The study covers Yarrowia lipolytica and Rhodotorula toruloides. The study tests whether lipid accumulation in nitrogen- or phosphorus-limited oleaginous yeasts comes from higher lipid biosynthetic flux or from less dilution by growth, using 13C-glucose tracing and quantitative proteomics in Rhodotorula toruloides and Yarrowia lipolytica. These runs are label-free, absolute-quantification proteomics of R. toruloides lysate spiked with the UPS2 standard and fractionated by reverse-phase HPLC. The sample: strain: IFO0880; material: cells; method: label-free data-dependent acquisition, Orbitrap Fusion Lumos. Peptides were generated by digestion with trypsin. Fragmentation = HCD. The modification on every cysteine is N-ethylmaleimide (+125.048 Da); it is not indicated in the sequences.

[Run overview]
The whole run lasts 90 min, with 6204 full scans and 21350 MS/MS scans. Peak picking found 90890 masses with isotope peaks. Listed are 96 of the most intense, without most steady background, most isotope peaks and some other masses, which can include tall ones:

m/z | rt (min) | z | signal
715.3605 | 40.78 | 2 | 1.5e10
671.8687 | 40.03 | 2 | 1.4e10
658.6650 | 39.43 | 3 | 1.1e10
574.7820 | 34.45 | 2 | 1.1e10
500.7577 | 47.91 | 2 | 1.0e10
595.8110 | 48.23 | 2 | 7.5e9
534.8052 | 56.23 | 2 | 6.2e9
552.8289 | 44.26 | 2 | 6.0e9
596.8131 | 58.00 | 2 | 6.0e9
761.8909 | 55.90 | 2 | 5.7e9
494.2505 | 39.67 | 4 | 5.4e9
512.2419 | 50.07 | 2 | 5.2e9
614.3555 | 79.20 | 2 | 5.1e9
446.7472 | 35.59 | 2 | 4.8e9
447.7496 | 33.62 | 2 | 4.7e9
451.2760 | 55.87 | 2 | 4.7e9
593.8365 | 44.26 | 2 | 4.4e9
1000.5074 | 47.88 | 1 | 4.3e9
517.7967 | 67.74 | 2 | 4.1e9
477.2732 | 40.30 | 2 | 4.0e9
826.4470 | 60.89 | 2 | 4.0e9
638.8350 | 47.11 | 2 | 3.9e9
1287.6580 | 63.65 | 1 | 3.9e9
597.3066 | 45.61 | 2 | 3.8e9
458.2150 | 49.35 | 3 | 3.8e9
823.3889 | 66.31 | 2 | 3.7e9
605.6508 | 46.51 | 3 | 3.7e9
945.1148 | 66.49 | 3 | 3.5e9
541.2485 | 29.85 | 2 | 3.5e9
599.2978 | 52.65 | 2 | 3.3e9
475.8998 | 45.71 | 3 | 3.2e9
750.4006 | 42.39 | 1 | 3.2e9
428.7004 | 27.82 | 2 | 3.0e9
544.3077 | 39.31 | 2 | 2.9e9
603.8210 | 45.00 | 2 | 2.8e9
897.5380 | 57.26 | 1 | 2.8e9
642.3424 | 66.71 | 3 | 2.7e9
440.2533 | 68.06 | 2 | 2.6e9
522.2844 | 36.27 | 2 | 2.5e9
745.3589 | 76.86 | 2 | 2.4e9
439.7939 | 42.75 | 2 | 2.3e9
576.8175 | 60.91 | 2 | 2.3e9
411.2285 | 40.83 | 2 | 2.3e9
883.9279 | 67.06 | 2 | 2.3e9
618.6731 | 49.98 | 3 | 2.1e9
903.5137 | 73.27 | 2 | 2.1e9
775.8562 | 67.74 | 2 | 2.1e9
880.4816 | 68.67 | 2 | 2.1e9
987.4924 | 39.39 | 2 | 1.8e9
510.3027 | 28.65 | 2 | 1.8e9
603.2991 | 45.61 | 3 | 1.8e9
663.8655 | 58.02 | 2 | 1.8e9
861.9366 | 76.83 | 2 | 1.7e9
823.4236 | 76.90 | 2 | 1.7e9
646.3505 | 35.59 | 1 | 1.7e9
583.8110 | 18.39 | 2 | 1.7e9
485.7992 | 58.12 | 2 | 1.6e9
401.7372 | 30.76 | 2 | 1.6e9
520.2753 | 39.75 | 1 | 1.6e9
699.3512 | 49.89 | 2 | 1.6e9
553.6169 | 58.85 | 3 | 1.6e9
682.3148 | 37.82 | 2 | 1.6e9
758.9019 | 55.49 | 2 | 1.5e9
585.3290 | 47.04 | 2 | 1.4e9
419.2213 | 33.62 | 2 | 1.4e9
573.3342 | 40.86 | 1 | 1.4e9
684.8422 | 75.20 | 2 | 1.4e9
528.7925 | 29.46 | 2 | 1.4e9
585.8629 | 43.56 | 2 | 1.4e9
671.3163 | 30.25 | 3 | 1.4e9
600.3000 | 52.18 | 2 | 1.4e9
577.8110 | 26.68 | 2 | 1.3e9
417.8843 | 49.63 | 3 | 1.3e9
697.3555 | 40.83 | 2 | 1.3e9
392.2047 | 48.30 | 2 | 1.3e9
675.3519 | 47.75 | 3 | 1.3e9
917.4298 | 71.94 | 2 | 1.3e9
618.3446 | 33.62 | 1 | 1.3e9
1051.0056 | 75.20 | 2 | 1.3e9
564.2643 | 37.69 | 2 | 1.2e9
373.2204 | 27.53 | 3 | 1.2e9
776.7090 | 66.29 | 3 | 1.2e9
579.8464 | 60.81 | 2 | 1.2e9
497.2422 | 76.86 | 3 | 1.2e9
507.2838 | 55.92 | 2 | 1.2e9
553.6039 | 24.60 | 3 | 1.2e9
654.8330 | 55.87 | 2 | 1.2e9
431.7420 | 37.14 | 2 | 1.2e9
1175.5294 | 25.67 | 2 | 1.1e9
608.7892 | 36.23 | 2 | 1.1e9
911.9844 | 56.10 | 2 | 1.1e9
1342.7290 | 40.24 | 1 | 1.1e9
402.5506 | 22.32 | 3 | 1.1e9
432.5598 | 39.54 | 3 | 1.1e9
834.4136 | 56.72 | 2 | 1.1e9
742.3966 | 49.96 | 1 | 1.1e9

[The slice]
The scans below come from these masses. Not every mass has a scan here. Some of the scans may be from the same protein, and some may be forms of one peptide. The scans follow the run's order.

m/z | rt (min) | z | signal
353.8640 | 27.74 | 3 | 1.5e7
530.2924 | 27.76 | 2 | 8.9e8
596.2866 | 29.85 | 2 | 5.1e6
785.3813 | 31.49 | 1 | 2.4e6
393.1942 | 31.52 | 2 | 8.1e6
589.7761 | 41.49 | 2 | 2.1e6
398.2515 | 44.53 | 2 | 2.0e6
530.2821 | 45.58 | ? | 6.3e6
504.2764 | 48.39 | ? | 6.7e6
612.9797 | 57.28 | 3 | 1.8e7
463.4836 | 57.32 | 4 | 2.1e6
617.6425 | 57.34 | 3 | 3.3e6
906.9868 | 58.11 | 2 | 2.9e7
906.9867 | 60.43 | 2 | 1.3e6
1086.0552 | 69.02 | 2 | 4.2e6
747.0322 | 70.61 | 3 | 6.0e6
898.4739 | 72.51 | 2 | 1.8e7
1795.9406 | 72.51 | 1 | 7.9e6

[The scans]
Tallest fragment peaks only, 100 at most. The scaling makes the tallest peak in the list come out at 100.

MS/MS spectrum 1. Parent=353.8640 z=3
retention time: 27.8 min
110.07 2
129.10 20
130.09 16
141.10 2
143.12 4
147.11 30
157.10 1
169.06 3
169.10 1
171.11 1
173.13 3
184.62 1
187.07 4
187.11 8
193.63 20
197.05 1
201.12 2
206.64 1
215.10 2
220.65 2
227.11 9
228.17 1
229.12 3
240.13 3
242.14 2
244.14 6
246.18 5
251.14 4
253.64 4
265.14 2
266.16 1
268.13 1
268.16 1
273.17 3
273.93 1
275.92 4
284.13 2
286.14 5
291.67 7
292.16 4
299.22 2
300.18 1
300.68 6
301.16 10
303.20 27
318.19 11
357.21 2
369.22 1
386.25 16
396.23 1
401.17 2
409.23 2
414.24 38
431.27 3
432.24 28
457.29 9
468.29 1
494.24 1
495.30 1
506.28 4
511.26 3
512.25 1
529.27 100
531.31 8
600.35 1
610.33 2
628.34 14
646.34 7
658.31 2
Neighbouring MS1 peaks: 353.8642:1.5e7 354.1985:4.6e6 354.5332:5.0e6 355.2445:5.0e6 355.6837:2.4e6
Assigned peaks:
- 147.11: y1
- 246.18: y2
- 303.20: y3
- 432.24: y4
- 531.31: y5
- 266.16: y5++
- 646.34: y6
- 244.14: b2
- 301.16: b3
- 529.27: b5
- 265.14: b5++
- 628.34: b6
- 129.10: y1-H2O
- 130.09: y1-NH3
- 228.17: y2-H2O
- 227.11: b2-NH3
- 284.13: b3-NH3
- 396.23: b4-H2O
- 511.26: b5-H2O
- 512.25: b5-NH3
- 610.33: b6-H2O
- 273.17: a3
- 600.35: a6
- 143.12: internal-GI-CO
- 157.10: internal-GV
- 169.06: internal-EG-H2O
- 171.11: internal-GI
- 187.07: internal-EG
- 187.11: internal-DV-CO
- 201.12: internal-ID-CO
- 215.10: internal-DV
- 229.12: internal-ID
- 286.14: internal-GID
- 401.17: internal-DVEG
Hits:
1) SRGIDVEGVK - 0.99

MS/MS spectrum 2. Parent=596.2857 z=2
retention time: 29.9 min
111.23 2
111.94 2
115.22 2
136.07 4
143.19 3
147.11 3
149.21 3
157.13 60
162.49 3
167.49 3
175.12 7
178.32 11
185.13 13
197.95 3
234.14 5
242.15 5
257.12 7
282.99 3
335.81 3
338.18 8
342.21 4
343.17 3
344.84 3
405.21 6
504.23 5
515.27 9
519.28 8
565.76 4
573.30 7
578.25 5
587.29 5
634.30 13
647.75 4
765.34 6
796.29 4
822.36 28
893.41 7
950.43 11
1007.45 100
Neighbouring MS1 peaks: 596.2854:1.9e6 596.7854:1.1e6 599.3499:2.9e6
Assigned peaks:
- 147.11: y1
- 234.14: y2
- 519.28: y5
- 634.30: y6
- 765.34: y7
- 822.36: y8
- 893.41: y9
- 950.43: y10
- 1007.45: y11
- 504.23: y11++
- 185.13: b2
- 242.15: b3
- 157.13: a2
- 587.29: p-H2O++
Hits:
1) AIGGAGMDGEVSK - 0.99

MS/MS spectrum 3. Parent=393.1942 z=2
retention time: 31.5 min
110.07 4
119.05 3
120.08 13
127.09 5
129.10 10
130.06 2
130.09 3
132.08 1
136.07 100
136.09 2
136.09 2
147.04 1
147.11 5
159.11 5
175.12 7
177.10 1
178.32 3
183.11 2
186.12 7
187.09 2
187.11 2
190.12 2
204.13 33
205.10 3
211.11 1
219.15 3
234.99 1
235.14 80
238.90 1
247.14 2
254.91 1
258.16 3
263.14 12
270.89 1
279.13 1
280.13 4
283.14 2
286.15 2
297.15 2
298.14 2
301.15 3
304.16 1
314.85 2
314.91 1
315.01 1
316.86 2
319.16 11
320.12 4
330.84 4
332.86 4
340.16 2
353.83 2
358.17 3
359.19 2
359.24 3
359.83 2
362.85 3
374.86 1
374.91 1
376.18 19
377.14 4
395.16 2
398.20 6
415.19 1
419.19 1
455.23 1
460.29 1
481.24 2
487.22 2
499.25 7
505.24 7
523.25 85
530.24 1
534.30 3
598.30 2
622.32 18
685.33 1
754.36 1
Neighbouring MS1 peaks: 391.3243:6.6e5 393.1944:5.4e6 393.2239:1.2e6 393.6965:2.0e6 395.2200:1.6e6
Assigned peaks:
- 147.11: y1
- 204.13: y2
- 319.16: y3
- 376.18: y4
- 523.25: y5
- 622.32: y6
- 263.14: b2
- 129.10: y1-H2O
- 130.09: y1-NH3
- 186.12: y2-H2O
- 187.11: y2-NH3
- 301.15: y3-H2O
- 358.17: y4-H2O
- 505.24: y5-H2O
- 235.14: a2
- 177.10: internal-FG-CO
- 205.10: internal-FG
- 219.15: internal-VF-CO
- 247.14: internal-VF
- 304.16: internal-VFG
- 320.12: internal-FGD
- 377.14: internal-FGDG
- 419.19: internal-VFGD
- 120.08: imm(F)
- 136.07: imm(Y)
Hits:
1) YVFGDGK - 0.99

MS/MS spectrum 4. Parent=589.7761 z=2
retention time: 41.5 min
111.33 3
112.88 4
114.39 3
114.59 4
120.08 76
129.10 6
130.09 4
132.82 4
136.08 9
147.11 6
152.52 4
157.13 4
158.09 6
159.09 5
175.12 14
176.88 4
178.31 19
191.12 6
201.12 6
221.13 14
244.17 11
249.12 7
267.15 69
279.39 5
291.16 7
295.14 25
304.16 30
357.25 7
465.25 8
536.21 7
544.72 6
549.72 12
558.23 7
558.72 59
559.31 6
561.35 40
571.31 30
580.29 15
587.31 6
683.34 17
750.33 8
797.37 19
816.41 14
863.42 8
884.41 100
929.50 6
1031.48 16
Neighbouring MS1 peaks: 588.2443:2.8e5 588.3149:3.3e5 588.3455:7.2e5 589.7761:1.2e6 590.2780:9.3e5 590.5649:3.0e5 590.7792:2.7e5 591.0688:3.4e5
Assigned peaks:
- 147.11: y1
- 291.16: y3
- 683.34: y7
- 797.37: y8
- 884.41: y9
- 1031.48: y10
- 295.14: b2
- 129.10: y1-H2O
- 130.09: y1-NH3
- 536.21: b5-NH3
- 267.15: a2
- 221.13: internal-TF-CO
- 249.12: internal-TF
- 120.08: imm(F)
Hits:
1) FFSNGSTFSGK - 0.98

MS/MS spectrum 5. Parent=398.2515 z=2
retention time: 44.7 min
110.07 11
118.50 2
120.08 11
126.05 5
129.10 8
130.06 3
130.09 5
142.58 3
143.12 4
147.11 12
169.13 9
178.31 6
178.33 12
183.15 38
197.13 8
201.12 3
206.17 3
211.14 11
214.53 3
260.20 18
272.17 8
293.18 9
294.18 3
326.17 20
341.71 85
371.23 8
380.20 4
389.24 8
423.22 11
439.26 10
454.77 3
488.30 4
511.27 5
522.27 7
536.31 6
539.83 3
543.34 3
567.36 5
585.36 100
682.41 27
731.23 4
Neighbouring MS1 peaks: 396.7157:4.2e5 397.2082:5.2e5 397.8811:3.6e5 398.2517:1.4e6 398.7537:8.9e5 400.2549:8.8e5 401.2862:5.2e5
Assigned peaks:
- 147.11: y1
- 260.20: y2
- 389.24: y3
- 488.30: y4
- 585.36: y5
- 293.18: y5++
- 682.41: y6
- 341.71: y6++
- 211.14: b2
- 536.31: b5
- 129.10: y1-H2O
- 130.09: y1-NH3
- 371.23: y3-H2O
- 183.15: a2
- 169.13: internal-PV-CO
- 197.13: internal-PV
- 294.18: internal-PPV
- 326.17: internal-PVE
- 423.22: internal-PPVE
- 439.26: internal-PVEL
Hits:
1) LPPVELK - 0.90

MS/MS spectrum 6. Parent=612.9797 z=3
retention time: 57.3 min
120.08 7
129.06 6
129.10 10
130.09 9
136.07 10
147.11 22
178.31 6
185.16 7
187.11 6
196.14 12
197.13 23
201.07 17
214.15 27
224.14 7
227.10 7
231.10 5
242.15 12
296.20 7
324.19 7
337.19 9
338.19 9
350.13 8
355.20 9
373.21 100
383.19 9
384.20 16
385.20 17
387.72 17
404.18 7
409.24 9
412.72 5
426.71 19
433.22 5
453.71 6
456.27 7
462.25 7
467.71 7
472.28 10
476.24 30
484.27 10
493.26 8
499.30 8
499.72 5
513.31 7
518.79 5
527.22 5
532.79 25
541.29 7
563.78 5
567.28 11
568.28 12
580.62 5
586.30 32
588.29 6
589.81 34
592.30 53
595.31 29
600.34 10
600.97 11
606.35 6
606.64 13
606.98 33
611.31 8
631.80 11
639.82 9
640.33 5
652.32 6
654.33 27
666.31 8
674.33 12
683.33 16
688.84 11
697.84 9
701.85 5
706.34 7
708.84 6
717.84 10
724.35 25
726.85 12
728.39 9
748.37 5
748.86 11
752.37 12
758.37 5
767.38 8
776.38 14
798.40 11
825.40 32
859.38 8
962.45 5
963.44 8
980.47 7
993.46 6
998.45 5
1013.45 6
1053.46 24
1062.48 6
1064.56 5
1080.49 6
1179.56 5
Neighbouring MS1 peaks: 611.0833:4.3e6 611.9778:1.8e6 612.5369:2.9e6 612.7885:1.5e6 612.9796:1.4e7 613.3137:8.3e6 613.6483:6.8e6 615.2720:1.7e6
Assigned peaks:
- 147.11: y1
- 373.21: y3
- 187.11: y3++
- 472.28: y4
- 600.34: y5
- 728.39: y6
- 980.47: y8
- 611.31: y11++
- 748.86: y14++
- 798.40: y15++
- 242.15: b2
- 129.10: y1-H2O
- 130.09: y1-NH3
- 355.20: y3-H2O
- 962.45: y8-H2O
- 963.44: y8-NH3
- 224.14: b2-H2O
- 324.19: b3-NH3
- 214.15: a2
- 606.98: p-H2O+++
Hits:
1) QIVSSTGALDLQQVPEK plus an aluminium ion in place of three protons (+23.958 Da), site not determined - 0.90

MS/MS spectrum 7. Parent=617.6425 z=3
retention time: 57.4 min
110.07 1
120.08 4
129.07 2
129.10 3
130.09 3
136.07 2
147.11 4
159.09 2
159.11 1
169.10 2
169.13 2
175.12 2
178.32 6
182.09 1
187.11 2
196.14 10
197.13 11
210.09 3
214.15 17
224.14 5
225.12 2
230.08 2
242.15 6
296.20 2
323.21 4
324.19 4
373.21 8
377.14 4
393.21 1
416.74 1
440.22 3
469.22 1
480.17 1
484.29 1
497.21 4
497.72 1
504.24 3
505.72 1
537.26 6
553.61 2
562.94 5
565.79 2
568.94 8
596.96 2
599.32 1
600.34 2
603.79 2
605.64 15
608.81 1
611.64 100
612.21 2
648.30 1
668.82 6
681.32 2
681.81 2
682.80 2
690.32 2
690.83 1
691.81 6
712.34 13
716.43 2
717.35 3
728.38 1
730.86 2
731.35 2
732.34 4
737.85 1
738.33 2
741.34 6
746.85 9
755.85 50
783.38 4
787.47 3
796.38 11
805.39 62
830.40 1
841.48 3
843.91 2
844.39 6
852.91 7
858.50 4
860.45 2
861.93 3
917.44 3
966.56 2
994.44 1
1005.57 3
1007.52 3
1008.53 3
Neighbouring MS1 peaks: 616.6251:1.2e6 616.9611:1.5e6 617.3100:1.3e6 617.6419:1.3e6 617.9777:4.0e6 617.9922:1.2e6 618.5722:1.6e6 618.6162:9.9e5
Compared with scan 6, this peptide measures about 13.99 Da heavier. Recurring here: that scan's b2, y1, y3, y3++ and y5. Moved by the same mass, divided by the ion's charge: that scan's y8 to 994.44, y14++ to 755.85, y15++ to 805.39.
Assigned peaks:
- 147.11: y1
- 373.21: y3
- 187.11: y3++
- 600.34: y5
- 841.48: y7
- 994.44: y8
- 497.72: y8++
- 668.82: y12++
- 712.34: y13++
- 755.85: y14++
- 504.24: y14+++
- 805.39: y15++
- 537.26: y15+++
- 861.93: y16++
- 242.15: b2
- 129.10: y1-H2O
- 130.09: y1-NH3
- 746.85: y14-H2O++
- 796.38: y15-H2O++
- 224.14: b2-H2O
- 225.12: b2-NH3
- 323.21: b3-H2O
- 324.19: b3-NH3
- 214.15: a2
- 611.64: p-H2O+++
- 129.07: internal-GA
- 169.13: internal-VP-CO
- 197.13: internal-VP
Hits:
1) QIVSSTGALDLQQVPEK, carrying a calcium ion in place of two protons (+37.947 Da) at an undetermined site - 0.90

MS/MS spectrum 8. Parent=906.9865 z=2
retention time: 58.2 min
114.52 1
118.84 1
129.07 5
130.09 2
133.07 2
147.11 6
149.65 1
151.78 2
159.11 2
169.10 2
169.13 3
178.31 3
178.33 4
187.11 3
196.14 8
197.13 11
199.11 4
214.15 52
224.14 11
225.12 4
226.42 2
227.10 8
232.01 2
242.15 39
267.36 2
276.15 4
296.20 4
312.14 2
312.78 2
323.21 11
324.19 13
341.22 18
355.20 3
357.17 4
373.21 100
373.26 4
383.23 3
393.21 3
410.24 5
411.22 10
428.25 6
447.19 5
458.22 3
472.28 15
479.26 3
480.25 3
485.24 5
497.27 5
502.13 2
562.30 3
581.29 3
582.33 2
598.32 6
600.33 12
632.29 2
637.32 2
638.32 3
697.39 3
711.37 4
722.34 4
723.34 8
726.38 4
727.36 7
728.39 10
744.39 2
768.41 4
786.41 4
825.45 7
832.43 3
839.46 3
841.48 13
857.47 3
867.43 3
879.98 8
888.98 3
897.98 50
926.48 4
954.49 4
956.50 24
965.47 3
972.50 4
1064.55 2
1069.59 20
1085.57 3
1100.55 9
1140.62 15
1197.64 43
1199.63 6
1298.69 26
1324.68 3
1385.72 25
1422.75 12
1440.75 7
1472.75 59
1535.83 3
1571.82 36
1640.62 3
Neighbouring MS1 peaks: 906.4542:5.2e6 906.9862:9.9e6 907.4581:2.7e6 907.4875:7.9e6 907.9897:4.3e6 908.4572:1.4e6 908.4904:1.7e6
Compared with scan 6, the neutral mass is about 23.96 Da lighter. Shared peaks include scan 6's b2, y1, y3, y4, y5 and y6. Moved by the same mass, divided by the ion's charge: that scan's y8 to 956.50, y15++ to 786.41.
Assigned peaks:
- 147.11: y1
- 276.15: y2
- 373.21: y3
- 472.28: y4
- 600.33: y5
- 728.39: y6
- 841.48: y7
- 956.50: y8
- 1069.59: y9
- 1140.62: y10
- 1197.64: y11
- 1298.69: y12
- 1385.72: y13
- 1472.75: y14
- 1571.82: y15
- 786.41: y15++
- 242.15: b2
- 341.22: b3
- 428.25: b4
- 744.39: b8
- 857.47: b9
- 972.50: b10
- 1085.57: b11
- 1440.75: b14
- 130.09: y1-NH3
- 355.20: y3-H2O
- 711.37: y6-NH3
- 562.30: y10-NH3++
- 224.14: b2-H2O
- 225.12: b2-NH3
- 323.21: b3-H2O
- 324.19: b3-NH3
- 410.24: b4-H2O
- 411.22: b4-NH3
- 497.27: b5-H2O
- 598.32: b6-H2O
- 726.38: b8-H2O
- 727.36: b8-NH3
- 839.46: b9-H2O
- 954.49: b10-H2O
- 1324.68: b13-NH3
- 1422.75: b14-H2O
- 214.15: a2
- 897.98: p-H2O++
- 129.07: internal-GA
- 159.11: internal-VS-CO
- 169.10: internal-VS-H2O
- 169.13: internal-VP-CO
- 187.11: internal-VS
- 197.13: internal-VP
- 199.11: internal-PE-CO
- 227.10: internal-PE
- 357.17: internal-DLQ
- 485.24: internal-DLQQ
Hits:
1) QIVSSTGALDLQQVPEK - 0.99

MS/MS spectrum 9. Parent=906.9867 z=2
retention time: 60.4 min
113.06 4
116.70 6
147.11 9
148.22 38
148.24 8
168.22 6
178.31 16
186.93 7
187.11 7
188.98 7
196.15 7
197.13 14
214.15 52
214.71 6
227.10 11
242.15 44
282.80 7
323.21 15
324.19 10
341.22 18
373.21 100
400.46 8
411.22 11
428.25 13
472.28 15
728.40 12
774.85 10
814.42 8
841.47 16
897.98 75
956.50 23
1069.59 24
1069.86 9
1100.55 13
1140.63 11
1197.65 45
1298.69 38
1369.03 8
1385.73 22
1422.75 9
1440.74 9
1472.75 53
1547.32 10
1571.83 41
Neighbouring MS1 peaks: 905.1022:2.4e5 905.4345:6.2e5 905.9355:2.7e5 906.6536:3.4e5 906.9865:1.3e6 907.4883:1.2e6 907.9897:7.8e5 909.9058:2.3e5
The same precursor as scan 8, but 2 min later. The peaks in common include that scan's y8, y9, y10, y11, y12, y13, y14 and y15.
Assigned peaks:
- 147.11: y1
- 373.21: y3
- 472.28: y4
- 728.40: y6
- 841.47: y7
- 956.50: y8
- 1069.59: y9
- 1140.63: y10
- 1197.65: y11
- 1298.69: y12
- 1385.73: y13
- 1472.75: y14
- 1571.83: y15
- 242.15: b2
- 341.22: b3
- 428.25: b4
- 323.21: b3-H2O
- 324.19: b3-NH3
- 411.22: b4-NH3
- 1422.75: b14-H2O
- 214.15: a2
- 897.98: p-H2O++
- 187.11: internal-VS
- 197.13: internal-VP
- 227.10: internal-PE
Hits:
1) QIVSSTGALDLQQVPEK - 0.99

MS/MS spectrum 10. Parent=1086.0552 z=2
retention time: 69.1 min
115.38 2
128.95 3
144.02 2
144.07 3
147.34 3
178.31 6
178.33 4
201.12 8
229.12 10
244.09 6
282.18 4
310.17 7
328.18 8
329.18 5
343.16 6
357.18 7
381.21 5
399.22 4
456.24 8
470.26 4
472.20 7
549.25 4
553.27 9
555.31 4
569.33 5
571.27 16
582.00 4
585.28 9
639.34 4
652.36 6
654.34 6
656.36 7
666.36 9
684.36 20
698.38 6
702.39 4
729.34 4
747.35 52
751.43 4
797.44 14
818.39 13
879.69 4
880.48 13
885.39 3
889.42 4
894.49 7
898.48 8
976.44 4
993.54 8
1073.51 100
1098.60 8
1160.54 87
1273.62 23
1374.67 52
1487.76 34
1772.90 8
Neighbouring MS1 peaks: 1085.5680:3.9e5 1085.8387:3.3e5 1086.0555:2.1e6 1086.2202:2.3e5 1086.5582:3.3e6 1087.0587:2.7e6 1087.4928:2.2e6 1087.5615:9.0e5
Assigned peaks:
- 549.25: y5
- 747.35: y7
- 818.39: y8
- 889.42: y9
- 976.44: y10
- 1073.51: y11
- 1160.54: y12
- 1273.62: y13
- 1374.67: y14
- 1487.76: y15
- 1772.90: y18
- 229.12: b2
- 328.18: b3
- 399.22: b4
- 456.24: b5
- 571.27: b6
- 684.36: b7
- 797.44: b8
- 898.48: b9
- 1098.60: b11
- 729.34: y7-H2O
- 310.17: b3-H2O
- 381.21: b4-H2O
- 880.48: b9-H2O
- 993.54: b10-H2O
- 201.12: a2
- 656.36: a7
- 244.09: internal-AGD
- 357.18: internal-AGDI
Hits:
1) EVVAGDIITLSPSAAPTSADEK - 0.99

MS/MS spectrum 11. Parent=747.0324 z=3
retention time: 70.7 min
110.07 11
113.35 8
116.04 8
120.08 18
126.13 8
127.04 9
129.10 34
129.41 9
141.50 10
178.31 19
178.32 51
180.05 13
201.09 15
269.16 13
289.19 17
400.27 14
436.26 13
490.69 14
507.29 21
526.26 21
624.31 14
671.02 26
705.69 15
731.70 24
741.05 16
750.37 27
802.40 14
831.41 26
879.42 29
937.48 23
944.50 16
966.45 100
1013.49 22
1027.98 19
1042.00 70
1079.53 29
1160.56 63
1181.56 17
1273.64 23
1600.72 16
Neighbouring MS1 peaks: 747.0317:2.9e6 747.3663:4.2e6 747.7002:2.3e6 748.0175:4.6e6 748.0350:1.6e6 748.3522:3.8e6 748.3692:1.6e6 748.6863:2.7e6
Assigned peaks:
- 289.19: y3
- 436.26: y4
- 507.29: y5
- 750.37: y7
- 879.42: y8
- 966.45: y9
- 1079.53: y10
- 1042.00: y19++
- 1013.49: b10
- 1160.56: b11
- 1273.64: b12
- 129.10: a2
- 201.09: internal-EA
- 110.07: imm(H)
- 120.08: imm(F)
Hits:
1) GVTMIHPGYGFLSENEAFAAK - 0.90

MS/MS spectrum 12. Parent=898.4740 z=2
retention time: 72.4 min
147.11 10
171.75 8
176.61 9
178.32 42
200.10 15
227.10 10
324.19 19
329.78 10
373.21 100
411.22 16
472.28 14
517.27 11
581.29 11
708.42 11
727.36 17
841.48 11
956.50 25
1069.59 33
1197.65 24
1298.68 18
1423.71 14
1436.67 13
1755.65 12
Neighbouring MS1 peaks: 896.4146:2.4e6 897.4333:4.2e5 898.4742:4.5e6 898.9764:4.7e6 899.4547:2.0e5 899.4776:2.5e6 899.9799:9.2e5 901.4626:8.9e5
Compared with scan 8, the neutral mass is about 17.02 Da lighter. The peaks in common include that scan's y1, y3, y4, y7, y8, y9, y11 and y12. Moved by the same mass: that scan's b3 to 324.19, b4 to 411.22, b8 to 727.36.
Assigned peaks:
- 147.11: y1
- 373.21: y3
- 472.28: y4
- 841.48: y7
- 956.50: y8
- 1069.59: y9
- 1197.65: y11
- 1298.68: y12
- 324.19: b3
- 411.22: b4
- 727.36: b8
- 581.29: b6-H2O
- 227.10: internal-PE
Hits:
1) (-17.03)-QIVSSTGALDLQQVPEK - 0.99

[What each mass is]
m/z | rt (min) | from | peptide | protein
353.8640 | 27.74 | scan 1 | SRGIDVEGVK | Dihydrolipoyl dehydrogenase (A0A2T0A1Q7)
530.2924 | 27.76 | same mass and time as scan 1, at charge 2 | SRGIDVEGVK | Dihydrolipoyl dehydrogenase (A0A2T0A1Q7)
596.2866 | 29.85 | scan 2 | AIGGAGMDGEVSK | Dihydrolipoyl dehydrogenase (A0A2T0A1Q7)
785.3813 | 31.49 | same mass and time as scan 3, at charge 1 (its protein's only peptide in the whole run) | YVFGDGK | BY PROTMAP: gi|472581523|gb|EMS19257.1| glycosyltransferase family 31 protein [Rhodosporidium toruloides NP11] gi|647397024|emb|CDR39791.1| RHTO0S04e09538g1_1 [Rhodosporidium toruloides] (A0A0K3C773) (rests on one peptide)
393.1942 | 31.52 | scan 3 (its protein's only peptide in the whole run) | YVFGDGK | BY PROTMAP: gi|472581523|gb|EMS19257.1| glycosyltransferase family 31 protein [Rhodosporidium toruloides NP11] gi|647397024|emb|CDR39791.1| RHTO0S04e09538g1_1 [Rhodosporidium toruloides] (A0A0K3C773) (rests on one peptide)
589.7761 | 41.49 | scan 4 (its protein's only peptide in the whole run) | FFSNGSTFSGK | BY PROTMAP: gi|472587622|gb|EMS25118.1| kinesin family member 4/7/21/27 [Rhodosporidium toruloides NP11] gi|647398671|emb|CDR42794.1| RHTO0S07e04192g1_1 [Rhodosporidium toruloides] (A0A0K3CKY8) (rests on one peptide)
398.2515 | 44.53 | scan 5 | LPPVELK | -
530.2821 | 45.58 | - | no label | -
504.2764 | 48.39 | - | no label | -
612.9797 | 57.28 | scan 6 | QIVSSTGALDLQQVPEK and an aluminium ion in place of three protons (+23.958 Da), position not fixed by the fragments | Dihydrolipoyl dehydrogenase (A0A2T0A1Q7)
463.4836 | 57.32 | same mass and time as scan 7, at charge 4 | QIVSSTGALDLQQVPEK with a calcium ion in place of two protons (+37.947 Da); the site is not settled | Dihydrolipoyl dehydrogenase (A0A2T0A1Q7)
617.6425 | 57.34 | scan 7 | QIVSSTGALDLQQVPEK + a calcium ion in place of two protons (+37.947 Da) (site open) | Dihydrolipoyl dehydrogenase (A0A2T0A1Q7)
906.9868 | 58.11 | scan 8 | QIVSSTGALDLQQVPEK | Dihydrolipoyl dehydrogenase (A0A2T0A1Q7)
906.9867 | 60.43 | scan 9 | QIVSSTGALDLQQVPEK | Dihydrolipoyl dehydrogenase (A0A2T0A1Q7)
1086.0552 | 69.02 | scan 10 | EVVAGDIITLSPSAAPTSADEK | Urea carboxylase (A0A2T0A1U7)
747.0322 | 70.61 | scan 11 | GVTMIHPGYGFLSENEAFAAK | Urea carboxylase (A0A2T0A1U7)
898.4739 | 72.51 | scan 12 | (-17.03)-QIVSSTGALDLQQVPEK | Dihydrolipoyl dehydrogenase (A0A2T0A1Q7)
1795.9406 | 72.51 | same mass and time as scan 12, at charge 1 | (-17.03)-QIVSSTGALDLQQVPEK | Dihydrolipoyl dehydrogenase (A0A2T0A1Q7)

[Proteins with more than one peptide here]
- Scans 1, 2, 6, 7, 8, 9 and 12: 3 peptides of Dihydrolipoyl dehydrogenase (AAT19DRAFT_10040, A0A2T0A1Q7). These scans cover residues 102-111, 193-209 and 241-253 of its 502 residues.
- Scans 10 and 11: 2 peptides of Urea carboxylase (AAT19DRAFT_9326, A0A2T0A1U7). These scans cover residues 72-92 and 603-624 of its 1239 residues.